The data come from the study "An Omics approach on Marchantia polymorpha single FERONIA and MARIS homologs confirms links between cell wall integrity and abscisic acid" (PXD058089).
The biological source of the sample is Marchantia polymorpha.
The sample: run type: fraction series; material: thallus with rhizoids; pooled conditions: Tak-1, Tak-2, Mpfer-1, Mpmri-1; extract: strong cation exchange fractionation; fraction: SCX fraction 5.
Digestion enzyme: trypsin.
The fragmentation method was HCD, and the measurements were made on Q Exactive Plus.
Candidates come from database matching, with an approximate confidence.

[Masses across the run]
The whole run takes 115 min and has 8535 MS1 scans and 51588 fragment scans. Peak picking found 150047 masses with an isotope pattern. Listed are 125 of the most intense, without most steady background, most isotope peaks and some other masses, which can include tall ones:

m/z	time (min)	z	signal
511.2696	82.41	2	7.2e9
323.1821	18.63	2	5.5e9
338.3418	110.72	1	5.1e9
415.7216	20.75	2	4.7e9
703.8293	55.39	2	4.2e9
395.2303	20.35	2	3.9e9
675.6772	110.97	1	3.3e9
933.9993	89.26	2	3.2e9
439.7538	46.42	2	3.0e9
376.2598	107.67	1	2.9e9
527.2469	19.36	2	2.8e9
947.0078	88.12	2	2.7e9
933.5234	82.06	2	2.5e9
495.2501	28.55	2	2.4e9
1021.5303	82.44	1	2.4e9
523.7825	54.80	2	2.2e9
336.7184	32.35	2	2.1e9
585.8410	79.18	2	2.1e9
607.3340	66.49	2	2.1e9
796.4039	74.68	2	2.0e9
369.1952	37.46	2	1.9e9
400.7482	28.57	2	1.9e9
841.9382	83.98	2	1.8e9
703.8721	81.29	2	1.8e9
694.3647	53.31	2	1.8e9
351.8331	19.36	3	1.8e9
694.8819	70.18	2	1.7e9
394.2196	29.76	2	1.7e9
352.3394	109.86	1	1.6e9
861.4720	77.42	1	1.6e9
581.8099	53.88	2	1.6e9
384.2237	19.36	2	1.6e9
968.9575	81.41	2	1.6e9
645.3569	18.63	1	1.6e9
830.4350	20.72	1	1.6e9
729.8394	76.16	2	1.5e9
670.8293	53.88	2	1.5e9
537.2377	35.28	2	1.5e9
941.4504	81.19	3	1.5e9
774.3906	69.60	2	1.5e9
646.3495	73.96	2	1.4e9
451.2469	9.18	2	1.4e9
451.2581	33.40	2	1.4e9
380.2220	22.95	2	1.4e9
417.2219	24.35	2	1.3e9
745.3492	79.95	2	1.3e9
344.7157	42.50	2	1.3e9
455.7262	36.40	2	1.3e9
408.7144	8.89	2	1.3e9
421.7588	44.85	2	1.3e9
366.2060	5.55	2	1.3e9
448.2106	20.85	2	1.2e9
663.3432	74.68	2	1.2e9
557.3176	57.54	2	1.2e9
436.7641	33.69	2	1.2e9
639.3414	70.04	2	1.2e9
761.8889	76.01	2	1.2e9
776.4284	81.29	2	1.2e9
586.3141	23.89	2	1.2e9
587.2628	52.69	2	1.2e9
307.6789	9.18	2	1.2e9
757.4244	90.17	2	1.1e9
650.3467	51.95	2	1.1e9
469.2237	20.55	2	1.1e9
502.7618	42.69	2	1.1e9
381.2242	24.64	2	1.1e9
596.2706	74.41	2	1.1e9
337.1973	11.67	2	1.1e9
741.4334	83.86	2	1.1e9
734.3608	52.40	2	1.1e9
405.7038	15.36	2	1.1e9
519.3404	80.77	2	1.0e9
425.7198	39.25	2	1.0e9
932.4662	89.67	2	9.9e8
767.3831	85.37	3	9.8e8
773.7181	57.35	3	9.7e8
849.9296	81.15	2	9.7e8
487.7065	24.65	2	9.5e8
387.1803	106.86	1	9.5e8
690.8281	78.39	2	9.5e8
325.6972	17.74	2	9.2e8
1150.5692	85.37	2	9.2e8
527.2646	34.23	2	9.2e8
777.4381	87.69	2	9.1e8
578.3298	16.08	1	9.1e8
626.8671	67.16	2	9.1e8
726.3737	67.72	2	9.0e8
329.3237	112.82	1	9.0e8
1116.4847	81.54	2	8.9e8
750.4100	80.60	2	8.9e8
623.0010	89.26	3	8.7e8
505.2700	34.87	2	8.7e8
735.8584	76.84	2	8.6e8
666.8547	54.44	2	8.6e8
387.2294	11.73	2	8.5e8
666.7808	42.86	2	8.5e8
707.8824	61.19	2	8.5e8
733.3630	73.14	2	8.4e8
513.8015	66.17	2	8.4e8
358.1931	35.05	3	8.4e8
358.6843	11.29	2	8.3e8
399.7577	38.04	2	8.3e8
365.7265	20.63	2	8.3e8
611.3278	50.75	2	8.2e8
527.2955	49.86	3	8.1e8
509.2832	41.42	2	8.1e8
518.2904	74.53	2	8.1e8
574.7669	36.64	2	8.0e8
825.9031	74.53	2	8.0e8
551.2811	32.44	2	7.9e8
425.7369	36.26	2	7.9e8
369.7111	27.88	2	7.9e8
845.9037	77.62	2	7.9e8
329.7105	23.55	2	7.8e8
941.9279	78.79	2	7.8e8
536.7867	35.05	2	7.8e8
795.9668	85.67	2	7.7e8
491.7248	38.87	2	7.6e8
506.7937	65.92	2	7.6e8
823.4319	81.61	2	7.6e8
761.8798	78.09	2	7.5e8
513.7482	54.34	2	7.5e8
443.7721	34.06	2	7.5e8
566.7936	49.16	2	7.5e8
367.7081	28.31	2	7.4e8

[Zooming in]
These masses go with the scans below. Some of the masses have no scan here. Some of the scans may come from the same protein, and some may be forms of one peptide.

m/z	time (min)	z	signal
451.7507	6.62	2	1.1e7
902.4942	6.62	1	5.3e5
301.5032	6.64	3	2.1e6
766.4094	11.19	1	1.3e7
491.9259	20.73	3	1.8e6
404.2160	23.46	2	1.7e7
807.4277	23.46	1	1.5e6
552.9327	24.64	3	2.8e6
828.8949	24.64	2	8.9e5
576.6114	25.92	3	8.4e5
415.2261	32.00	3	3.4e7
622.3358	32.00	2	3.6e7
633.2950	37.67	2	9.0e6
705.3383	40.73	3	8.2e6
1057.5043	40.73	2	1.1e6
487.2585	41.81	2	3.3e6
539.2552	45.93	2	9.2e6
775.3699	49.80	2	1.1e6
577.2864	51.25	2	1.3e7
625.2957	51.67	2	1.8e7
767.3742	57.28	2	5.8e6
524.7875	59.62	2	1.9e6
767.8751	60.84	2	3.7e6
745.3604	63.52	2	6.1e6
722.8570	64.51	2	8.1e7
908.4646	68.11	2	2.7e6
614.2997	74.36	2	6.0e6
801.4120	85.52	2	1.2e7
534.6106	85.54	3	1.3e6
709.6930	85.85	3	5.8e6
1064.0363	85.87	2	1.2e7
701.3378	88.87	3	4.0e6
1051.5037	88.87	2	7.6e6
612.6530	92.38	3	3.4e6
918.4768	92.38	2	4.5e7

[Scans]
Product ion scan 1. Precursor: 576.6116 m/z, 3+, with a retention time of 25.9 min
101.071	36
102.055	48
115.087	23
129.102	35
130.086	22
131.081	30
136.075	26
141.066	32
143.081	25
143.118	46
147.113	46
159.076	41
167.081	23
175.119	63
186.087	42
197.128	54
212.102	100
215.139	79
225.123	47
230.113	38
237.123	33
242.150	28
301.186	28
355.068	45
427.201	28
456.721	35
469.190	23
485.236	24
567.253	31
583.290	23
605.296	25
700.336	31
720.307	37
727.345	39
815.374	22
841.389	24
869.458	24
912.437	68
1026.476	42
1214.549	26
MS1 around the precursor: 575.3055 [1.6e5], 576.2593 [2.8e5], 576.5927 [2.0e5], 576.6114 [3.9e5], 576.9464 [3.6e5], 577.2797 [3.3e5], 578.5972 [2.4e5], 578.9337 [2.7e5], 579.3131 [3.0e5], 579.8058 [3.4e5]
Fragment ions: 147.113 -> y1+ +K; 815.374 -> y7+; 912.437 -> y8+ +P; 456.721 -> y8++; 485.236 -> y9++ +G; 1026.476 -> y10+ +G; 1214.549 -> y12+ +ST; 700.336 -> y14++ +GQ; 159.076 -> b2+ +AS; 230.113 -> b3+ +A; 129.102 -> y1-H2O+; 130.086 -> y1-NH3+; 141.066 -> b2-H2O+; 212.102 -> b3-H2O+; 583.290 -> b7-H2O+; 131.081 -> a2+; 101.071 -> immonium Q; 102.055 -> immonium E
Top candidate: ASAVGQSTGGPDSSEHLK
ID confidence: very high

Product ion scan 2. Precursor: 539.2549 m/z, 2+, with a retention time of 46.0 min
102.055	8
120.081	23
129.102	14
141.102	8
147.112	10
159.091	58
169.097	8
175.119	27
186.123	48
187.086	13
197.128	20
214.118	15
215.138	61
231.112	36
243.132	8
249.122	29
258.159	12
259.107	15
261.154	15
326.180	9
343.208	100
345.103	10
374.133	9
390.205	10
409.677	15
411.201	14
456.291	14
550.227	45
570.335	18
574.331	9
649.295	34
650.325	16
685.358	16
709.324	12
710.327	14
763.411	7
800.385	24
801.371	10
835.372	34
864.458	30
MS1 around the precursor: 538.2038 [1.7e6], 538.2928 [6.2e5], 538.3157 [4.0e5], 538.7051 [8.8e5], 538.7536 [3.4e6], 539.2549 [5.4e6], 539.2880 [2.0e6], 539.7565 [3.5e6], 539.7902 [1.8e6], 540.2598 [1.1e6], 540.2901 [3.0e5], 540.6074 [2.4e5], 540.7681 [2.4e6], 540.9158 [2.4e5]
Fragment ions: 147.112 -> y1+ +K; 261.154 -> y2+ +N; 550.227 -> y4+ +C[Carbamidomethyl]E; 649.295 -> y5+ +V; 835.372 -> y6+ +W; 243.132 -> b2+ +EI; 129.102 -> y1-H2O+; 409.677 -> y6-NH3++; 411.201 -> b3-H2O+; 102.055 -> a1+; 215.138 -> a2+; 159.091 -> immonium W
Top candidate: EIWVC[Carbamidomethyl]ENK
ID confidence: very high

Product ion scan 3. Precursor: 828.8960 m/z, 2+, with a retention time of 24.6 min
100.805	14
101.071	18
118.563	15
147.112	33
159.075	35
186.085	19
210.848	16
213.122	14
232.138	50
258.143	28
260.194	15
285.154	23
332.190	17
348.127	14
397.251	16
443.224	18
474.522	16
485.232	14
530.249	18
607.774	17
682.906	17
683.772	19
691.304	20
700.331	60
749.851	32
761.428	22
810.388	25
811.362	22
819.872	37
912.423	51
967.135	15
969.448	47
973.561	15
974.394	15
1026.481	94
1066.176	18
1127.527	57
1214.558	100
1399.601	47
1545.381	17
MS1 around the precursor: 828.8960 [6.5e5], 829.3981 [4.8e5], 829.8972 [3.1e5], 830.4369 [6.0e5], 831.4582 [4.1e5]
Against scan 1, this peptide measures about 71.04 Da lighter. Shared peaks include scan 1's y1+, y8+, y9++, y10+, y12+ and y14++. Moved by the same mass: that scan's b3+ to 159.075 (b2+ here).
Fragment ions: 147.112 -> y1+ +K; 260.194 -> y2+ +L; 397.251 -> y3+ +H; 912.423 -> y8+; 969.448 -> y9+ +G; 485.232 -> y9++; 1026.481 -> y10+ +G; 1127.527 -> y11+ +T; 1214.558 -> y12+ +S; 607.774 -> y12++; 700.331 -> y14++ +GQ; 749.851 -> y15++ +V; 159.075 -> b2+ +SA; 258.143 -> b3+ +V; 443.224 -> b5+ +GQ; 530.249 -> b6+ +S; 691.304 -> y14-H2O++; 819.872 -> prec-H2O++; 186.085 -> internal GQ; 285.154 -> internal VGQ; 101.071 -> immonium Q
Top candidate: SAVGQSTGGPDSSEHLK
ID confidence: very high

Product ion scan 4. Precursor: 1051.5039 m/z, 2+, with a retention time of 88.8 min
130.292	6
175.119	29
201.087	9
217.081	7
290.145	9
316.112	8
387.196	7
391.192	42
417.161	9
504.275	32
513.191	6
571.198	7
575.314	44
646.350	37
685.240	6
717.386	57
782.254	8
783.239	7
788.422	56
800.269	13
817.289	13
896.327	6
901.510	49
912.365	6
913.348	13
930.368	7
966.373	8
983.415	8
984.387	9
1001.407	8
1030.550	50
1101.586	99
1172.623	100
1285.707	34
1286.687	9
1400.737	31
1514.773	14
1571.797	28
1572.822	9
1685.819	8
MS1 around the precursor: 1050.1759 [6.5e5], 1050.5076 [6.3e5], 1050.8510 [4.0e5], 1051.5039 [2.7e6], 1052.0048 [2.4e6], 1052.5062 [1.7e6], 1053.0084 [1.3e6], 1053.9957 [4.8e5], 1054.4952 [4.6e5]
Fragment ions: 175.119 -> y1+ +R; 290.145 -> y2+ +D; 391.192 -> y3+ +T; 504.275 -> y4+ +I; 575.314 -> y5+ +A; 646.350 -> y6+ +A; 717.386 -> y7+ +A; 788.422 -> y8+ +A; 901.510 -> y9+ +L; 1030.550 -> y10+ +E; 1101.586 -> y11+ +A; 1172.623 -> y12+ +A; 1285.707 -> y13+ +L; 1400.737 -> y14+ +D; 1514.773 -> y15+ +N; 1571.797 -> y16+ +G; 201.087 -> b2+ +AE; 316.112 -> b3+ +D; 417.161 -> b4+ +T; 817.289 -> b8+; 930.368 -> b9+ +L; 1001.407 -> b10+ +A; 513.191 -> b5-H2O+; 571.198 -> b6-NH3+; 685.240 -> b7-NH3+; 800.269 -> b8-NH3+; 912.365 -> b9-H2O+; 913.348 -> b9-NH3+; 984.387 -> b10-NH3+; 217.081 -> internal DT
Top candidate: AEDTNGNDLAAELAAAAITDR
ID confidence: very high

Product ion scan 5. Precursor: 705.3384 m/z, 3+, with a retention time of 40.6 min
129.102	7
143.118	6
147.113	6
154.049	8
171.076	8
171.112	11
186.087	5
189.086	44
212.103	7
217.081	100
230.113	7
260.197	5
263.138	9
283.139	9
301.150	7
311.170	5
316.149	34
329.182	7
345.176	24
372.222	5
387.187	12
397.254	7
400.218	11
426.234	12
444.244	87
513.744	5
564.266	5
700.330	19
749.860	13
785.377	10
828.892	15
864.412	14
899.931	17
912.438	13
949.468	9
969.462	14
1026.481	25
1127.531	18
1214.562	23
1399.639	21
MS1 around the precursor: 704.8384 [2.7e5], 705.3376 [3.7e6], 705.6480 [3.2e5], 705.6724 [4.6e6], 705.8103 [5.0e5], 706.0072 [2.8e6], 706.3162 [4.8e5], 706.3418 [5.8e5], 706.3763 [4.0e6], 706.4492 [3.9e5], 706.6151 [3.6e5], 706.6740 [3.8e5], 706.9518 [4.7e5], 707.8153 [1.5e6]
Against scan 1, the neutral mass is about 386.18 Da heavier. Recurring here: that scan's y1+, y8+, y10+, y12+ and y14++.
Fragment ions: 147.113 -> y1+ +K; 260.197 -> y2+ +L; 397.254 -> y3+ +H; 912.438 -> y8+; 969.462 -> y9+ +G; 1026.481 -> y10+ +G; 513.744 -> y10++; 1127.531 -> y11+ +T; 564.266 -> y11++; 1214.562 -> y12+ +S; 1399.639 -> y14+ +GQ; 700.330 -> y14++; 749.860 -> y15++ +V; 785.377 -> y16++ +A; 828.892 -> y17++ +S; 864.412 -> y18++ +A; 899.931 -> y19++ +A; 949.468 -> y20++ +V; 217.081 -> b2+ +SE; 316.149 -> b3+ +V; 387.187 -> b4+ +A; 129.102 -> y1-H2O+; 189.086 -> a2+; 143.118 -> internal VA-CO; 171.112 -> internal VA; 186.087 -> internal GQ; 212.103 -> internal GGP; 230.113 -> internal AAS; 301.150 -> internal AASA; 329.182 -> internal VAAS
Top candidate: SEVAASAVGQSTGGPDSSEHLK
ID confidence: very high

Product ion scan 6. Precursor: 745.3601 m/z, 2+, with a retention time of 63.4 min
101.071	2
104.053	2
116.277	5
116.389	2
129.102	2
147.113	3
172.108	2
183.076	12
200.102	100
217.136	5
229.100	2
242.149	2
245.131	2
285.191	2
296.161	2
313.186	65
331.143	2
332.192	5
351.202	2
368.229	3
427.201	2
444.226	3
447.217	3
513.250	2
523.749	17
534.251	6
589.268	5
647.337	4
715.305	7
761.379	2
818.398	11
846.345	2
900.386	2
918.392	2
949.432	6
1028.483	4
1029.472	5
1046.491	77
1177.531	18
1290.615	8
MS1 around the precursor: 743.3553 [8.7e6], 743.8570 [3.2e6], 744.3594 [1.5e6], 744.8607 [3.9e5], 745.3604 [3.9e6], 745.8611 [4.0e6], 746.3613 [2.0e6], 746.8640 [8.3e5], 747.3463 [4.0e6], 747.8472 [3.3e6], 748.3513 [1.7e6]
Fragment ions: 147.113 -> y1+ +K; 332.192 -> y3+ +GQ; 447.217 -> y4+ +D; 534.251 -> y5+ +S; 647.337 -> y6+ +L; 761.379 -> y7+ +N; 818.398 -> y8+ +G; 949.432 -> y9+ +M; 1046.491 -> y10+ +P; 523.749 -> y10++; 1177.531 -> y11+ +M; 589.268 -> y11++; 1290.615 -> y12+ +I; 200.102 -> b2+ +AQ; 313.186 -> b3+ +I; 444.226 -> b4+ +M; 129.102 -> y1-H2O+; 1028.483 -> y10-H2O+; 1029.472 -> y10-NH3+; 183.076 -> b2-NH3+; 296.161 -> b3-NH3+; 427.201 -> b4-NH3+; 172.108 -> a2+; 285.191 -> a3+; 217.136 -> internal IM-CO; 229.100 -> internal MP; 242.149 -> internal QI; 245.131 -> internal IM; 513.250 -> internal PMGNL; 101.071 -> immonium Q; 104.053 -> immonium M
Top candidate: AQIMPMGNLSDGQK
ID confidence: very high

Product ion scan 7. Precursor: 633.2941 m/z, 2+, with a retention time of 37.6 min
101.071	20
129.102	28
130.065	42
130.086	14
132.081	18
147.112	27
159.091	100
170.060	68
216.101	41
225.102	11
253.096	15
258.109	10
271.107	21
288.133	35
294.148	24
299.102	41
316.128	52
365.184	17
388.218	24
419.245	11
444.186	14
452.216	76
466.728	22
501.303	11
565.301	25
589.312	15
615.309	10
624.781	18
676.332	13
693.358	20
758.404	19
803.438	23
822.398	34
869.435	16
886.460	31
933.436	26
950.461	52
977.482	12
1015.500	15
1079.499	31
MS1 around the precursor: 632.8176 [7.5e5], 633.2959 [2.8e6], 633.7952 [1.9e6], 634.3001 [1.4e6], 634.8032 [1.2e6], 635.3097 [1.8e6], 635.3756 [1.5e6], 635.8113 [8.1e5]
Fragment ions: 147.112 -> y1+ +K; 294.148 -> y2+ +M[Oxidation]; 365.184 -> y3+ +A; 452.216 -> y4+ +S; 565.301 -> y5+ +I; 693.358 -> y6+ +Q; 822.398 -> y7+ +E; 950.461 -> y8+ +Q; 1079.499 -> y9+ +E; 316.128 -> b2+ +WE; 444.186 -> b3+ +Q; 129.102 -> y1-H2O+; 130.086 -> y1-NH3+; 388.218 -> y4-CH4SO+; 501.303 -> y5-CH4SO+; 676.332 -> y6-NH3+; 758.404 -> y7-CH4SO+; 886.460 -> y8-CH4SO+; 933.436 -> y8-NH3+; 466.728 -> y8-H2O++; 1015.500 -> y9-CH4SO+; 288.133 -> a2+; 624.781 -> prec-NH3++; 258.109 -> internal EQ; 101.071 -> immonium Q; 159.091 -> immonium W
Top candidate: WEQEQISAM[Oxidation]K
ID confidence: very high

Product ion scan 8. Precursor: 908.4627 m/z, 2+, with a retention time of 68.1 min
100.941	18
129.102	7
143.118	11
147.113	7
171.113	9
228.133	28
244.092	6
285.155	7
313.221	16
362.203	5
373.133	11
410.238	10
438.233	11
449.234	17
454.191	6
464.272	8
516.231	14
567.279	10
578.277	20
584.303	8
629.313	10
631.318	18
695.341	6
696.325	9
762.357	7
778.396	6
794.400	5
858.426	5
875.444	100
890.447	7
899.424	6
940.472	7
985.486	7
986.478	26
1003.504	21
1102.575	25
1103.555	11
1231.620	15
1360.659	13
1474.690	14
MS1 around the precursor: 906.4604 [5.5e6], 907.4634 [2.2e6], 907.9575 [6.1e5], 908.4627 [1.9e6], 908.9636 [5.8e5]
Fragment ions: 147.113 -> y1+ +K; 362.203 -> y3+ +NT; 449.234 -> y4+ +S; 578.277 -> y5+ +E; 778.396 -> y7+ +SI; 875.444 -> y8+ +P; 1003.504 -> y9+ +Q; 1102.575 -> y10+ +V; 1231.620 -> y11+ +E; 1360.659 -> y12+ +E; 1474.690 -> y13+ +N; 794.400 -> y14++ +L; 171.113 -> b2+ +GL; 228.133 -> b3+ +G; 584.303 -> b6+ +LNE; 940.472 -> b9+ +EVQ; 129.102 -> y1-H2O+; 858.426 -> y8-NH3+; 985.486 -> y9-H2O+; 986.478 -> y9-NH3+; 567.279 -> b6-NH3+; 695.341 -> b7-H2O+; 696.325 -> b7-NH3+; 143.118 -> a2+; 244.092 -> internal NE; 285.155 -> internal GLN; 373.133 -> internal NEE
Top candidate: GLGLNEEVQPSIESNTK with an M+1 precursor
ID confidence: very high

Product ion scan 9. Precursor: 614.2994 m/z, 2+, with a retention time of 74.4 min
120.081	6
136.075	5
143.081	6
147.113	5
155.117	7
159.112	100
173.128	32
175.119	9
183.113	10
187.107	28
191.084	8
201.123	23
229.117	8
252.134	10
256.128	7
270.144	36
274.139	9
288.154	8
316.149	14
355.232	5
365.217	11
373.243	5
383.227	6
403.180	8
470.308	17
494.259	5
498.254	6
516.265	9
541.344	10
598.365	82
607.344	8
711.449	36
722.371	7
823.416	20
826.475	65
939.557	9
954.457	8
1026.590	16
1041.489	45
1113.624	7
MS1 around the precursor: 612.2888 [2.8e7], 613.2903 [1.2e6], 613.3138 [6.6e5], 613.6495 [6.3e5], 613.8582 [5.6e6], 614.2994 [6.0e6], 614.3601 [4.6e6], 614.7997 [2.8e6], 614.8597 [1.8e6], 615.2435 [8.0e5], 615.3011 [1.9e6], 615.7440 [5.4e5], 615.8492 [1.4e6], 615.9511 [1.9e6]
Fragment ions: 147.113 -> y1+ +K; 365.217 -> y3+ +FA; 494.259 -> y4+ +E; 607.344 -> y5+ +L; 722.371 -> y6+ +D; 823.416 -> y7+ +T; 954.457 -> y8+ +M; 1041.489 -> y9+ +S; 187.107 -> b2+ +SV; 274.139 -> b3+ +S; 201.123 -> y2-NH3+; 256.128 -> b3-H2O+; 159.112 -> a2+; 120.081 -> immonium F
Top candidate: SVSMTDLEFAK
ID confidence: very high
Further peaks fit a co-eluting peptide: LSSIDIGAPVVR [z=2] - 175.119 -> y1+; 288.154 -> b3+; 470.308 -> y4+; 516.265 -> b5+; 541.344 -> y5+; 598.365 -> y6+; 711.449 -> y7+; 826.475 -> y8+; 939.557 -> y9+; 1026.590 -> y10+; 1113.624 -> y11+

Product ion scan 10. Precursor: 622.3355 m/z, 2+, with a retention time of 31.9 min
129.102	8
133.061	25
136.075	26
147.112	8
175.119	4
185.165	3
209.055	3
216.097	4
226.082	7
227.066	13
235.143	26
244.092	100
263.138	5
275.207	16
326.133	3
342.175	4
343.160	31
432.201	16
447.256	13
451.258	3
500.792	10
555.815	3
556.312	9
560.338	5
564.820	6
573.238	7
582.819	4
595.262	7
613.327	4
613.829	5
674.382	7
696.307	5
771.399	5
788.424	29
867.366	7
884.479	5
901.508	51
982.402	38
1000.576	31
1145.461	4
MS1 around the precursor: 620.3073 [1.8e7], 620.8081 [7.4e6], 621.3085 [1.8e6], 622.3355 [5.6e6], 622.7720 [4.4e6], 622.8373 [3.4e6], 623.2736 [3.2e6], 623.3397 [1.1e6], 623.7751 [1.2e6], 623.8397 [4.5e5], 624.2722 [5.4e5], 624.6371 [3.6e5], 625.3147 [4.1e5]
Fragment ions: 147.112 -> y1+ +K; 275.207 -> y2+ +K; 447.256 -> y4+ +GD; 560.338 -> y5+ +I; 674.382 -> y6+ +N; 788.424 -> y7+ +N; 901.508 -> y8+ +L; 451.258 -> y8++; 1000.576 -> y9+ +V; 500.792 -> y9++; 564.820 -> y10++ +Q; 244.092 -> b2+ +DQ; 343.160 -> b3+ +V; 129.102 -> y1-H2O+; 771.399 -> y7-NH3+; 884.479 -> y8-NH3+; 555.815 -> y10-H2O++; 556.312 -> y10-NH3++; 226.082 -> b2-H2O+; 227.066 -> b2-NH3+; 326.133 -> b3-NH3+; 216.097 -> a2+; 613.327 -> prec-H2O++; 342.175 -> internal LNN; 613.829 -> prec-H2O++ M+1
Top candidate: DQVLNNIGDKK
ID confidence: very high

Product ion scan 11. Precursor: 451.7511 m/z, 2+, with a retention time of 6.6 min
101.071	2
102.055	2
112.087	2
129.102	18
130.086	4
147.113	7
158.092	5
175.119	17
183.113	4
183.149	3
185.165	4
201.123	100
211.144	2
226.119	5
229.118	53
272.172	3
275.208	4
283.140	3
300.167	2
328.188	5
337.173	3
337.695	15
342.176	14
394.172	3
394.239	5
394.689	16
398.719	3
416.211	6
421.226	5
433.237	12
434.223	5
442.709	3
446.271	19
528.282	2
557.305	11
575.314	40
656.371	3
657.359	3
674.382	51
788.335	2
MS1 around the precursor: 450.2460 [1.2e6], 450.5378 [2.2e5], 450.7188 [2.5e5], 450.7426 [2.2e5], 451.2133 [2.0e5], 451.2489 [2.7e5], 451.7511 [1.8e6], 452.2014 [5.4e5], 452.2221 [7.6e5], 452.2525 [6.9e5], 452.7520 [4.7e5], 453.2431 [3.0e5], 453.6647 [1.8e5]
Fragment ions: 147.113 -> y1+ +K; 275.208 -> y2+ +K; 446.271 -> y4+ +GN; 575.314 -> y5+ +E; 674.382 -> y6+ +V; 337.695 -> y6++; 394.239 -> y7++ +L; 229.118 -> b2+ +DL; 328.188 -> b3+ +V; 129.102 -> y1-H2O+; 130.086 -> y1-NH3+; 557.305 -> y5-H2O+; 656.371 -> y6-H2O+; 657.359 -> y6-NH3+; 201.123 -> a2+; 300.167 -> internal GNK; 102.055 -> immonium E
Top candidate: DLVEGNKK
ID confidence: very high

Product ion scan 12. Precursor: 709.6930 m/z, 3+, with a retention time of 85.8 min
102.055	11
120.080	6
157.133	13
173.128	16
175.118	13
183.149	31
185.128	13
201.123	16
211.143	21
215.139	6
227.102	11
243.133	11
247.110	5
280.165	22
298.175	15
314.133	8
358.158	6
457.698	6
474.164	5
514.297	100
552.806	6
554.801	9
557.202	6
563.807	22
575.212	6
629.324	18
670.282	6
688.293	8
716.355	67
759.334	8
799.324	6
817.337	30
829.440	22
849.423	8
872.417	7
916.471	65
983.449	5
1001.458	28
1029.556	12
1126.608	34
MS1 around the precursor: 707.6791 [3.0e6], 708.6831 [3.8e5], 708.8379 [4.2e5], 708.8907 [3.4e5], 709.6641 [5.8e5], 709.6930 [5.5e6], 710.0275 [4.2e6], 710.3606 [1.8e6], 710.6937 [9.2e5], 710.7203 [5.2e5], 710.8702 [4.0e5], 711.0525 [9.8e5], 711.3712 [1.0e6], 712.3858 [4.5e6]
Fragment ions: 175.118 -> y1+ +R; 514.297 -> y4+ +PLE; 629.324 -> y5+ +D; 716.355 -> y6+ +S; 829.440 -> y7+ +I; 916.471 -> y8+ +S; 1029.556 -> y9+ +L; 1126.608 -> y10+ +P; 563.807 -> y10++; 185.128 -> b2+ +LA; 759.334 -> b7+; 872.417 -> b8+ +L; 1001.458 -> b9+ +E; 554.801 -> y10-H2O++; 983.449 -> b9-H2O+; 157.133 -> a2+; 173.128 -> internal LS-CO; 183.149 -> internal PL-CO; 201.123 -> internal LS; 211.143 -> internal PL; 215.139 -> internal TL; 227.102 -> internal PE; 243.133 -> internal LE; 280.165 -> internal PLS-H2O; 298.175 -> internal PLS; 314.133 -> internal PES; 474.164 -> internal PESC[Carbamidomethyl]; 575.212 -> internal PESC[Carbamidomethyl]T; 688.293 -> internal PESC[Carbamidomethyl]TL; 102.055 -> immonium E
Top candidate: LAPESC[Carbamidomethyl]TLEPLSISDPLER
ID confidence: very high

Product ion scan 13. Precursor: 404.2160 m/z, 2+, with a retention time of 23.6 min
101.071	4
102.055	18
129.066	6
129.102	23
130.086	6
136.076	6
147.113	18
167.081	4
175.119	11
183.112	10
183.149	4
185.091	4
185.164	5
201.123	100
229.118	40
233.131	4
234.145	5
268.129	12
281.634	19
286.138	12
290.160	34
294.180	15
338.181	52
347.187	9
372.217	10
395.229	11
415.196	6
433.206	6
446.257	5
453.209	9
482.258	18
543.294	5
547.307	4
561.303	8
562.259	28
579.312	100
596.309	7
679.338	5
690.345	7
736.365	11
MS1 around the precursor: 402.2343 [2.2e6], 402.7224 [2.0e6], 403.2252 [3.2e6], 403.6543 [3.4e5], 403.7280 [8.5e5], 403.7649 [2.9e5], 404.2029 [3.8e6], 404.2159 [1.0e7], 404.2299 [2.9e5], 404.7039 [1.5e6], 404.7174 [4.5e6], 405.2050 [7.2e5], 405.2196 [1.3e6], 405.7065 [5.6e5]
Fragment ions: 147.113 -> y1+ +K; 294.180 -> y2+ +F; 395.229 -> y3+ +T; 482.258 -> y4+ +S; 579.312 -> y5+ +P; 290.160 -> y5++; 229.118 -> b2+ +VE; 129.102 -> y1-H2O+; 130.086 -> y1-NH3+; 561.303 -> y5-H2O+; 690.345 -> y6-H2O+; 201.123 -> a2+; 167.081 -> internal PS-H2O; 185.091 -> internal PS; 268.129 -> internal PST-H2O; 286.138 -> internal PST; 433.206 -> internal PSTF; 102.055 -> immonium E
Top candidate: VEPSTFK
ID confidence: very high

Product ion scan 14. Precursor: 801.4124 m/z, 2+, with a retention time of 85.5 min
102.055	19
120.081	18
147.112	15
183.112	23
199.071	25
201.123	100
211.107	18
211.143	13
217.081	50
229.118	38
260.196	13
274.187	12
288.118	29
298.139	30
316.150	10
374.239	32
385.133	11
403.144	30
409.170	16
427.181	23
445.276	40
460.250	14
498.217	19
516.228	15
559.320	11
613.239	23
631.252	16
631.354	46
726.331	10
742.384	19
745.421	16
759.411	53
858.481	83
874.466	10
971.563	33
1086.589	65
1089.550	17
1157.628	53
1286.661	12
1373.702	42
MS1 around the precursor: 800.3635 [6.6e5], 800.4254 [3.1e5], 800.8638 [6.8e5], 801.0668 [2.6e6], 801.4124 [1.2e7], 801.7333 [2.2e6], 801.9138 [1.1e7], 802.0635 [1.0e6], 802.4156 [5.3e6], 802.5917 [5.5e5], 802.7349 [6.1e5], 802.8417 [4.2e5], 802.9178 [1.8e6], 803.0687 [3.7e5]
Fragment ions: 147.112 -> y1+ +K; 260.196 -> y2+ +L; 374.239 -> y3+ +N; 445.276 -> y4+ +A; 631.354 -> y5+ +W; 759.411 -> y6+ +Q; 858.481 -> y7+ +V; 971.563 -> y8+ +I; 1086.589 -> y9+ +D; 1157.628 -> y10+ +A; 1286.661 -> y11+ +E; 1373.702 -> y12+ +S; 229.118 -> b2+ +EV; 316.150 -> b3+ +S; 516.228 -> b5+ +EA; 631.252 -> b6+ +D; 742.384 -> y6-NH3+; 211.107 -> b2-H2O+; 298.139 -> b3-H2O+; 427.181 -> b4-H2O+; 498.217 -> b5-H2O+; 613.239 -> b6-H2O+; 726.331 -> b7-H2O+; 102.055 -> a1+; 201.123 -> a2+; 199.071 -> internal SE-H2O; 217.081 -> internal SE; 288.118 -> internal SEA; 403.144 -> internal SEAD
Top candidate: EVSEADIVQWANLK
ID confidence: very high

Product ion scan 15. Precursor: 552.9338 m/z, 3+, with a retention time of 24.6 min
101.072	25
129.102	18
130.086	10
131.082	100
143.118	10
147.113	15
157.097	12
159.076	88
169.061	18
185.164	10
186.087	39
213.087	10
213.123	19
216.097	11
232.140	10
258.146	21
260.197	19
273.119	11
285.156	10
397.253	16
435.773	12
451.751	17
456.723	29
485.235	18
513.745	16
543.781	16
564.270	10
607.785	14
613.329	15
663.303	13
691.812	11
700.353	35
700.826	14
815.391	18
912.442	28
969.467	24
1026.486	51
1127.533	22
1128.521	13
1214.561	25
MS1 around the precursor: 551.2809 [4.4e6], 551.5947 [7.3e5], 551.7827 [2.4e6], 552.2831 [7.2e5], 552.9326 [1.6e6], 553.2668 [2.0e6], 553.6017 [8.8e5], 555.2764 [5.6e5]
The same neutral mass as scan 3, at another charge and at about the same time. Recurring here: that scan's y3+, y8+, y9+, y9++, y10+, y11+, y12+ and y12++.
Fragment ions: 147.113 -> y1+ +K; 260.197 -> y2+ +L; 397.253 -> y3+ +H; 613.329 -> y5+ +SE; 815.391 -> y7+ +DS; 912.442 -> y8+ +P; 456.723 -> y8++; 969.467 -> y9+ +G; 485.235 -> y9++; 1026.486 -> y10+ +G; 513.745 -> y10++; 1127.533 -> y11+ +T; 564.270 -> y11++; 1214.561 -> y12+ +S; 607.785 -> y12++; 159.076 -> b2+ +SA; 258.146 -> b3+ +V; 129.102 -> y1-H2O+; 130.086 -> y1-NH3+; 663.303 -> y13-NH3++; 691.812 -> y14-NH3++; 131.082 -> a2+; 157.097 -> internal VG; 186.087 -> internal GQ; 213.087 -> internal PD; 216.097 -> internal QS; 273.119 -> internal GQS; 285.156 -> internal VGQ; 101.072 -> immonium Q
Top candidate: SAVGQSTGGPDSSEHLK
ID confidence: very high

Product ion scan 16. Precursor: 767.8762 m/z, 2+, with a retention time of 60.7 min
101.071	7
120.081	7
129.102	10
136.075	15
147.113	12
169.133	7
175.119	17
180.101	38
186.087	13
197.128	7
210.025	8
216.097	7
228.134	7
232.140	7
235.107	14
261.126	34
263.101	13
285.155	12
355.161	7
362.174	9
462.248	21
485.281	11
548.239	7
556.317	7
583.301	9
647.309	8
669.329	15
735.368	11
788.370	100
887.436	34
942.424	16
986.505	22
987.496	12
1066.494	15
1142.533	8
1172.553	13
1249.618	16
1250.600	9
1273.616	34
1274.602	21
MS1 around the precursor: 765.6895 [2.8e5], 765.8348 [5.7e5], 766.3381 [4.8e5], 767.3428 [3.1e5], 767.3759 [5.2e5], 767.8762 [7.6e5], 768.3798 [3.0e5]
Fragment ions: 175.119 -> y1+ +R; 462.248 -> y4+ +GMV; 788.370 -> y7+ +PND; 887.436 -> y8+ +V; 986.505 -> y9+ +V; 1273.616 -> y12+ +TGE; 261.126 -> b2+ +LM[Oxidation]; 362.174 -> b3+ +T; 548.239 -> b5+ +GE; 647.309 -> b6+ +V; 197.128 -> b2-CH4SO+; 735.368 -> prec-CH4SO++
Top candidate: LM[Oxidation]TGEVVPNDGMVR with an M+1 precursor
ID confidence: very high

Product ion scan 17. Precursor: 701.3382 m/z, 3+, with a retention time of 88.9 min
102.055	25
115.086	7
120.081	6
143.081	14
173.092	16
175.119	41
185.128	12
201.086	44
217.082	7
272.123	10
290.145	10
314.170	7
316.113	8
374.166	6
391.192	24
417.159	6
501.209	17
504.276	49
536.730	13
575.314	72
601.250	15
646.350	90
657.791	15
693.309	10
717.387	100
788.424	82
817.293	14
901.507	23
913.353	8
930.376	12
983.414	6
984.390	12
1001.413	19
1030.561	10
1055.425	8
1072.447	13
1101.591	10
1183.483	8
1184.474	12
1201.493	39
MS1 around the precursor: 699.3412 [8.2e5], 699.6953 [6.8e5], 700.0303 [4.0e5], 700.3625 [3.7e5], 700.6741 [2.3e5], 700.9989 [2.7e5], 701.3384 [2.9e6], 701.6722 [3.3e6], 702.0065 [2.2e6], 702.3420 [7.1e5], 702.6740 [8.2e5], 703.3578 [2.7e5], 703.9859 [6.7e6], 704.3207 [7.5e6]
Same neutral mass as scan 4, in a different charge state and at about the same time. The peaks in common include scan 4's y3+, y4+, y5+, y6+, y7+, y8+, y9+ and y11+.
Fragment ions: 175.119 -> y1+ +R; 290.145 -> y2+ +D; 391.192 -> y3+ +T; 504.276 -> y4+ +I; 575.314 -> y5+ +A; 646.350 -> y6+ +A; 717.387 -> y7+ +A; 788.424 -> y8+ +A; 901.507 -> y9+ +L; 1101.591 -> y11+ +AE; 201.086 -> b2+ +AE; 316.113 -> b3+ +D; 417.159 -> b4+ +T; 817.293 -> b8+; 930.376 -> b9+ +L; 1001.413 -> b10+ +A; 1072.447 -> b11+ +A; 1201.493 -> b12+ +E; 374.166 -> y3-NH3+; 913.353 -> b9-NH3+; 984.390 -> b10-NH3+; 1055.425 -> b11-NH3+; 1183.483 -> b12-H2O+; 1184.474 -> b12-NH3+; 173.092 -> a2+; 115.086 -> internal AA-CO; 143.081 -> internal AA; 185.128 -> internal LA; 217.082 -> internal DT; 272.123 -> internal AAE; 314.170 -> internal AEL; 102.055 -> immonium E
Top candidate: AEDTNGNDLAAELAAAAITDR
ID confidence: very high

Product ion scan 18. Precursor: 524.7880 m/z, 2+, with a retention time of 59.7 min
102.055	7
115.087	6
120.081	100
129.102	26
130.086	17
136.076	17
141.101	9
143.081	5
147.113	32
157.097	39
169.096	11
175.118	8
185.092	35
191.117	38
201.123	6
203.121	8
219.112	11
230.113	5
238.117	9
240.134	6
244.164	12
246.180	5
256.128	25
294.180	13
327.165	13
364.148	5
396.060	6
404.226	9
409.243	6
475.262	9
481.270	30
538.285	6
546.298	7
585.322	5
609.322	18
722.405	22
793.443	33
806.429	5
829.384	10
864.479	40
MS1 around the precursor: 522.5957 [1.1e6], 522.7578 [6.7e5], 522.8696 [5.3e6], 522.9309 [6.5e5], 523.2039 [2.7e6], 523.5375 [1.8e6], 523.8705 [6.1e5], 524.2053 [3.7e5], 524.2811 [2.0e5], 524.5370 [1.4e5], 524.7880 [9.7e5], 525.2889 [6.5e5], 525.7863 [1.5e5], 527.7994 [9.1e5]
Fragment ions: 147.113 -> y1+ +K; 246.180 -> y2+ +V; 409.243 -> y3+ +Y; 538.285 -> y4+ +E; 609.322 -> y5+ +A; 722.405 -> y6+ +L; 793.443 -> y7+ +A; 864.479 -> y8+ +A; 481.270 -> y9++ +P; 185.092 -> b2+ +SP; 256.128 -> b3+ +A; 327.165 -> b4+ +A; 129.102 -> y1-H2O+; 130.086 -> y1-NH3+; 238.117 -> b3-H2O+; 157.097 -> a2+; 115.087 -> internal AA-CO; 141.101 -> internal PA-CO; 143.081 -> internal AA; 169.096 -> internal PA; 240.134 -> internal PAA; 364.148 -> internal AEY; 102.055 -> immonium E; 136.076 -> immonium Y
Top candidate: SPAALAEYVK
ID confidence: very high

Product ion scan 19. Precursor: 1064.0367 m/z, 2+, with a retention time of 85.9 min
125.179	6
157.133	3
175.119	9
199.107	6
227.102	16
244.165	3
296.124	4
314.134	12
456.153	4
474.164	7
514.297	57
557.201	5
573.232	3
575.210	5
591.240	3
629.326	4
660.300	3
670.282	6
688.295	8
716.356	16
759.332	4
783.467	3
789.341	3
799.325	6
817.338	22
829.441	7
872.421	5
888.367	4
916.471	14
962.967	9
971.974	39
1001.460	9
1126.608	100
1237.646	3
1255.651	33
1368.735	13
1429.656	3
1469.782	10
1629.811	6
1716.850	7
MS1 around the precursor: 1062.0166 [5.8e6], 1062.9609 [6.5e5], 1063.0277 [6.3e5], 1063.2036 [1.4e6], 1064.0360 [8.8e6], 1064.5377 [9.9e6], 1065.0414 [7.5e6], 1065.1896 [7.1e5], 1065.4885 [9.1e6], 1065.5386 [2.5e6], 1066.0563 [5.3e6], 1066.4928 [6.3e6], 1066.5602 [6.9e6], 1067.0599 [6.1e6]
The same neutral mass as scan 12, in a different charge state and at about the same time. The peaks in common include that scan's b9+, y1+, y4+, y5+, y6+, y7+, y8+ and y10+.
Fragment ions: 175.119 -> y1+ +R; 514.297 -> y4+ +PLE; 629.326 -> y5+ +D; 716.356 -> y6+ +S; 829.441 -> y7+ +I; 916.471 -> y8+ +S; 1126.608 -> y10+ +PL; 1255.651 -> y11+ +E; 1368.735 -> y12+ +L; 1469.782 -> y13+ +T; 1629.811 -> y14+ +C[Carbamidomethyl]; 1716.850 -> y15+ +S; 971.974 -> y17++ +PE; 759.332 -> b7+; 872.421 -> b8+ +L; 1001.460 -> b9+ +E; 1237.646 -> y11-H2O+; 962.967 -> y17-H2O++; 157.133 -> a2+; 199.107 -> internal PE-CO; 227.102 -> internal PE; 296.124 -> internal PES-H2O; 314.134 -> internal PES; 474.164 -> internal PESC[Carbamidomethyl]; 575.210 -> internal PESC[Carbamidomethyl]T; 688.295 -> internal PESC[Carbamidomethyl]TL
Top candidate: LAPESC[Carbamidomethyl]TLEPLSISDPLER
ID confidence: very high

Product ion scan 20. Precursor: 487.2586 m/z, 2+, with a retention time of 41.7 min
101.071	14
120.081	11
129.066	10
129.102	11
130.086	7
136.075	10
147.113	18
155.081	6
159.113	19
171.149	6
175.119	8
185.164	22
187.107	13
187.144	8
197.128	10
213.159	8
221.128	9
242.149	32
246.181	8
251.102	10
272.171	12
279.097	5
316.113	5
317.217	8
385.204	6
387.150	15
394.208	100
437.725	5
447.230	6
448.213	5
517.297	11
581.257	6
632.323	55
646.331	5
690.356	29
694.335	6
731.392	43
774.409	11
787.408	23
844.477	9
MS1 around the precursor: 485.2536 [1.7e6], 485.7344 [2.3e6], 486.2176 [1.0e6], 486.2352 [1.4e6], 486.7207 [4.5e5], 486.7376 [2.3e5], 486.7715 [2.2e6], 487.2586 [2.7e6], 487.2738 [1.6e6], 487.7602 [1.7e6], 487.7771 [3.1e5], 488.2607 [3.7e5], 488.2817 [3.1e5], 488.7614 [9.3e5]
Fragment ions: 147.113 -> y1+ +K; 447.230 -> y3+ +NW; 690.356 -> y6+ +GSV; 787.408 -> y7+ +P; 394.208 -> y7++; 437.725 -> y8++ +S; 187.107 -> b2+ +VS; 129.102 -> y1-H2O+; 130.086 -> y1-NH3+; 385.204 -> y7-H2O++; 159.113 -> a2+
Top candidate: VSPGSVNWK
ID confidence: very high
Further peaks fit a co-eluting peptide: GALVDAEAVK [z=2] - 129.066 -> b2+; 242.149 -> b3+; 246.181 -> y2+; 317.217 -> y3+; 517.297 -> y5+; 632.323 -> y6+; 731.392 -> y7+; 844.477 -> y8+

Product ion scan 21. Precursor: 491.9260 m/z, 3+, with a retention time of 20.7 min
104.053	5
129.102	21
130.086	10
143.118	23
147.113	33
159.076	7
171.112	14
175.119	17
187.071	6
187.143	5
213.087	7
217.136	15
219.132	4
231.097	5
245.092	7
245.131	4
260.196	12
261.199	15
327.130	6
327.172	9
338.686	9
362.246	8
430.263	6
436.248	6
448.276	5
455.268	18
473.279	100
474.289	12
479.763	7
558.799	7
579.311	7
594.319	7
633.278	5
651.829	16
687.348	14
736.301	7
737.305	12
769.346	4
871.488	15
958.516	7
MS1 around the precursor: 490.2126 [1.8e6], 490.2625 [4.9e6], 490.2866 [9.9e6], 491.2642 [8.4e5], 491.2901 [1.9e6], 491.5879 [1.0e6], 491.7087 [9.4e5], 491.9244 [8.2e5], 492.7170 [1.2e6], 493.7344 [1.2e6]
Fragment ions: 147.113 -> y1+ +K; 430.263 -> y4+ +PSV; 871.488 -> y8+; 436.248 -> y8++; 958.516 -> y9+ +S; 479.763 -> y9++; 558.799 -> y11++ +SA; 594.319 -> y12++ +A; 651.829 -> y13++ +D; 687.348 -> y14++ +A; 171.112 -> b2+ +VA; 129.102 -> y1-H2O+; 130.086 -> y1-NH3+; 143.118 -> a2+
Top candidate: VADASASPEKSPSVK with an M+1 precursor
ID confidence: very high

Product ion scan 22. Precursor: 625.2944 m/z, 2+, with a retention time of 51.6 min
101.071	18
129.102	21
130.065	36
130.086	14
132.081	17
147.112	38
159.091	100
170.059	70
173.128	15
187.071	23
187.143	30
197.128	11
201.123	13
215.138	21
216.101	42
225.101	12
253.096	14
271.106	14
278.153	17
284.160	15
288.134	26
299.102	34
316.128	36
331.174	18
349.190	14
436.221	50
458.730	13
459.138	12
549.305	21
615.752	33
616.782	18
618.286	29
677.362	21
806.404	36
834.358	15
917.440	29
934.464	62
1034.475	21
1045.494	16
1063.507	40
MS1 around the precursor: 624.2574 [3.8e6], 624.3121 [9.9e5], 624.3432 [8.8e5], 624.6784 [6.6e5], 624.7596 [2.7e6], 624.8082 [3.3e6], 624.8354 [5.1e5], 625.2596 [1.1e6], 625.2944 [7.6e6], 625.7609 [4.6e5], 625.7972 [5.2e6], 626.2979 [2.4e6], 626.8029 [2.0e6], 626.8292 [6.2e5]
Against scan 7, the neutral mass is about 16.00 Da lighter. The peaks in common include that scan's b2+ and y1+. Shifted by that mass: that scan's y2+ to 278.153, y3+ to 349.190, y4+ to 436.221, y5+ to 549.305, y6+ to 677.362.
Fragment ions: 147.112 -> y1+ +K; 278.153 -> y2+ +M; 349.190 -> y3+ +A; 436.221 -> y4+ +S; 549.305 -> y5+ +I; 677.362 -> y6+ +Q; 806.404 -> y7+ +E; 934.464 -> y8+ +Q; 1063.507 -> y9+ +E; 316.128 -> b2+ +WE; 129.102 -> y1-H2O+; 130.086 -> y1-NH3+; 917.440 -> y8-NH3+; 458.730 -> y8-H2O++; 1045.494 -> y9-H2O+; 288.134 -> a2+; 616.782 -> prec-NH3++; 173.128 -> internal IS-CO; 201.123 -> internal IS; 101.071 -> immonium Q; 159.091 -> immonium W
Top candidate: WEQEQISAMK
ID confidence: high

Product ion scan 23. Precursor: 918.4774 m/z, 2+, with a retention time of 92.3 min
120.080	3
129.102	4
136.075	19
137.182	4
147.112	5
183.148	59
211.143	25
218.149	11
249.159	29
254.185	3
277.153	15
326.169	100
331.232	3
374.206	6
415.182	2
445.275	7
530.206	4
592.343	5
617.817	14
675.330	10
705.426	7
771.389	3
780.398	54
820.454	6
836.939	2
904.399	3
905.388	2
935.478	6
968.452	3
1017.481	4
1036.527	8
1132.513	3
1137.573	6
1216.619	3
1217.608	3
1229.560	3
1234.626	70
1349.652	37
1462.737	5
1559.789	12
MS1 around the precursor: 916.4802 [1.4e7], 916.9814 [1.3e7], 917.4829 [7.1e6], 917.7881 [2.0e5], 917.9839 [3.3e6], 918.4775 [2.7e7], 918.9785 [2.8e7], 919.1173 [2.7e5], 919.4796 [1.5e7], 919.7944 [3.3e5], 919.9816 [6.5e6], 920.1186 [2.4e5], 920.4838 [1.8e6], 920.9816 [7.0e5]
Fragment ions: 147.112 -> y1+ +K; 218.149 -> y2+ +A; 331.232 -> y3+ +I; 445.275 -> y4+ +N; 592.343 -> y5+ +F; 705.426 -> y6+ +L; 820.454 -> y7+ +D; 935.478 -> y8+ +D; 1036.527 -> y9+ +T; 1137.573 -> y10+ +T; 1234.626 -> y11+ +P; 617.817 -> y11++; 1349.652 -> y12+ +D; 675.330 -> y12++; 1462.737 -> y13+ +I; 1559.789 -> y14+ +P; 780.398 -> y14++; 836.939 -> y15++ +L; 277.153 -> b2+ +YL; 374.206 -> b3+ +P; 129.102 -> y1-H2O+; 1216.619 -> y11-H2O+; 1217.608 -> y11-NH3+; 771.389 -> y14-H2O++; 249.159 -> a2+; 183.148 -> internal LP-CO; 211.143 -> internal LP; 326.169 -> internal PID; 415.182 -> internal DPTT; 530.206 -> internal PTTDD; 120.080 -> immonium F; 136.075 -> immonium Y
Top candidate: YLPIDPTTDDLFNIAK
ID confidence: very high

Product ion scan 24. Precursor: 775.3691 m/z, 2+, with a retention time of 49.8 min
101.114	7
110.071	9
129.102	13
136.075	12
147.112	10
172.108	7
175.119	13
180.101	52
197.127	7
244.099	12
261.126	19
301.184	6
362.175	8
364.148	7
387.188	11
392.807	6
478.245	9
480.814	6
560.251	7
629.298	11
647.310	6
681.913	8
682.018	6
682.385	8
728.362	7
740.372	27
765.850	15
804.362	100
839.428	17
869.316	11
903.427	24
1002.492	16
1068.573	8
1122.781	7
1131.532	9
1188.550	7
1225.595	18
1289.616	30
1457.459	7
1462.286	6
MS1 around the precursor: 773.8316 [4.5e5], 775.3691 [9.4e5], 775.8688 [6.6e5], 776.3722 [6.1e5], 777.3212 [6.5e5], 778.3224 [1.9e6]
Fragment ions: 175.119 -> y1+ +R; 478.245 -> y4+ +GM[Oxidation]V; 804.362 -> y7+ +PND; 903.427 -> y8+ +V; 1002.492 -> y9+ +V; 1131.532 -> y10+ +E; 1188.550 -> y11+ +G; 1289.616 -> y12+ +T; 261.126 -> b2+ +LM[Oxidation]; 362.175 -> b3+ +T; 647.310 -> b6+ +GEV; 740.372 -> y7-CH4SO+; 197.127 -> b2-CH4SO+; 629.298 -> b6-H2O+; 728.362 -> b7-H2O+; 387.188 -> internal TGEV
Top candidate: LM[Oxidation]TGEVVPNDGM[Oxidation]VR
ID confidence: very high

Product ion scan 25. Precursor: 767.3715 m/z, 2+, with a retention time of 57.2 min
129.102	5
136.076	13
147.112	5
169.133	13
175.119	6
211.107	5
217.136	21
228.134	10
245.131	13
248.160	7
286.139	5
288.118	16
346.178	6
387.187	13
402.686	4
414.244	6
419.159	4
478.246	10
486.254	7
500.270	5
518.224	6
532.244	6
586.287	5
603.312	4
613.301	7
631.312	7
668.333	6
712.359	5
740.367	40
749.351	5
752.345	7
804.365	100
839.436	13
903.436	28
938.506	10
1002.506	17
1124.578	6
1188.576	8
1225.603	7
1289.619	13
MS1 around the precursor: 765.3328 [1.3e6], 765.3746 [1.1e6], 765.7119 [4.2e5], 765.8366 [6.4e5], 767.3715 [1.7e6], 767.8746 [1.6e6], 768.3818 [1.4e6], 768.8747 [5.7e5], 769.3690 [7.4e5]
Against scan 24, this peptide measures about 16.00 Da lighter. Shared peaks include scan 24's y1+, y4+, y7+, y8+, y9+, y11+ and y12+. Moved by the same mass: that scan's b2+ to 245.131, b3+ to 346.178, b6+ to 631.312.
Fragment ions: 175.119 -> y1+ +R; 478.246 -> y4+ +GM[Oxidation]V; 804.365 -> y7+ +PND; 402.686 -> y7++; 903.436 -> y8+ +V; 1002.506 -> y9+ +V; 1188.576 -> y11+ +GE; 1289.619 -> y12+ +T; 245.131 -> b2+ +LM; 346.178 -> b3+ +T; 532.244 -> b5+ +GE; 631.312 -> b6+ +V; 414.244 -> y4-CH4SO+; 740.367 -> y7-CH4SO+; 839.436 -> y8-CH4SO+; 938.506 -> y9-CH4SO+; 613.301 -> b6-H2O+; 712.359 -> b7-H2O+; 217.136 -> a2+; 286.139 -> internal GEV; 288.118 -> internal TGE; 387.187 -> internal TGEV; 419.159 -> internal MTGE
Top candidate: LMTGEVVPNDGM[Oxidation]VR
ID confidence: very high

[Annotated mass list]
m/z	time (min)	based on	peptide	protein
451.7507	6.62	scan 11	DLVEGNKK	Calponin-homology (CH) domain-containing protein (A0AAF6AUV8)
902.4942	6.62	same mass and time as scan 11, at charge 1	DLVEGNKK	Calponin-homology (CH) domain-containing protein (A0AAF6AUV8)
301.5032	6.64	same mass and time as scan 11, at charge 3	DLVEGNKK	Calponin-homology (CH) domain-containing protein (A0AAF6AUV8)
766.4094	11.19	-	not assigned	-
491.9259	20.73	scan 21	VADASASPEKSPSVK with an M+1 precursor	Calponin-homology (CH) domain-containing protein (A0AAF6AUV8)
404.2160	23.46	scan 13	VEPSTFK	Sulfurtransferase (A0AAF6BKK6)
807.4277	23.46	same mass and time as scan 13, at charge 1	VEPSTFK	Sulfurtransferase (A0AAF6BKK6)
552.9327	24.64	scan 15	SAVGQSTGGPDSSEHLK	Sulfurtransferase (A0AAF6BKK6)
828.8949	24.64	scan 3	SAVGQSTGGPDSSEHLK	Sulfurtransferase (A0AAF6BKK6)
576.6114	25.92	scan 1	ASAVGQSTGGPDSSEHLK	Sulfurtransferase (A0AAF6BKK6)
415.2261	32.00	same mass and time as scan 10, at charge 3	DQVLNNIGDKK	Sulfurtransferase (A0AAF6BKK6)
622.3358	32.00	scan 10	DQVLNNIGDKK	Sulfurtransferase (A0AAF6BKK6)
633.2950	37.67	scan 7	WEQEQISAM[Oxidation]K	ABC transporter domain-containing protein (A0A176VG92)
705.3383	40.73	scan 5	SEVAASAVGQSTGGPDSSEHLK	Sulfurtransferase (A0AAF6BKK6)
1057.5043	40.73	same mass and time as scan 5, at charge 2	SEVAASAVGQSTGGPDSSEHLK	Sulfurtransferase (A0AAF6BKK6)
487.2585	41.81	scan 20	VSPGSVNWK	Calponin-homology (CH) domain-containing protein (A0AAF6AUV8)
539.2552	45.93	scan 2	EIWVC[Carbamidomethyl]ENK	ABC transporter domain-containing protein (A0A176VG92)
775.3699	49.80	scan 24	LM[Oxidation]TGEVVPNDGM[Oxidation]VR	ABC transporter domain-containing protein (A0A176VG92)
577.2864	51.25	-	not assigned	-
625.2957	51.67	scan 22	WEQEQISAMK	ABC transporter domain-containing protein (A0A176VG92)
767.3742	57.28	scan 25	LMTGEVVPNDGM[Oxidation]VR	ABC transporter domain-containing protein (A0A176VG92)
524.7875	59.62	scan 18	SPAALAEYVK	AAA+ ATPase domain-containing protein (A0A176VWA3)
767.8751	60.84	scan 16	LM[Oxidation]TGEVVPNDGMVR with an M+1 precursor	ABC transporter domain-containing protein (A0A176VG92)
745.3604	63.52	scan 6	AQIMPMGNLSDGQK	ABC transporter domain-containing protein (A0A176VG92)
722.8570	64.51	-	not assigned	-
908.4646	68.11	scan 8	GLGLNEEVQPSIESNTK with an M+1 precursor	AAA+ ATPase domain-containing protein (A0A176VWA3)
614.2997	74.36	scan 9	SVSMTDLEFAK	AAA+ ATPase domain-containing protein (A0A176VWA3)
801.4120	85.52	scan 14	EVSEADIVQWANLK	Calponin-homology (CH) domain-containing protein (A0AAF6AUV8)
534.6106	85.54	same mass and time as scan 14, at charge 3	EVSEADIVQWANLK	Calponin-homology (CH) domain-containing protein (A0AAF6AUV8)
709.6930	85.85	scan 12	LAPESC[Carbamidomethyl]TLEPLSISDPLER	Calponin-homology (CH) domain-containing protein (A0AAF6AUV8)
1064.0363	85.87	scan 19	LAPESC[Carbamidomethyl]TLEPLSISDPLER	Calponin-homology (CH) domain-containing protein (A0AAF6AUV8)
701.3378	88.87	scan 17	AEDTNGNDLAAELAAAAITDR	ABC transporter domain-containing protein (A0A176VG92)
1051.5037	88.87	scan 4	AEDTNGNDLAAELAAAAITDR	ABC transporter domain-containing protein (A0A176VG92)
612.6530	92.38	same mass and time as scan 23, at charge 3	YLPIDPTTDDLFNIAK	Calponin-homology (CH) domain-containing protein (A0AAF6AUV8)
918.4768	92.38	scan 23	YLPIDPTTDDLFNIAK	Calponin-homology (CH) domain-containing protein (A0AAF6AUV8)

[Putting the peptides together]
- Scans 1, 3, 5, 10, 13 and 15: 5 peptides of Sulfurtransferase (Mp_5g20970, A0AAF6BKK6). These scans cover residues 102-123, 280-286 and 298-308 of its 426 residues.
- Scans 2, 4, 6, 7, 16, 17, 22, 24 and 25: 5 peptides of ABC transporter domain-containing protein (AXG93_698s1310, A0A176VG92). These scans cover residues 143-163, 423-432, 534-547, 600-613 and 673-680 of its 702 residues.
- Scans 8, 9 and 18: 3 peptides of AAA+ ATPase domain-containing protein (AXG93_2752s1710, A0A176VWA3). These scans cover residues 114-123, 227-243 and 469-479 of its 725 residues.
- Scans 11, 12, 14, 19, 20, 21 and 23: 6 peptides of Calponin-homology (CH) domain-containing protein (Mp_1g27470, A0AAF6AUV8). These scans cover residues 144-159, 309-327, 430-438, 476-483, 510-523 and 624-638 of its 702 residues.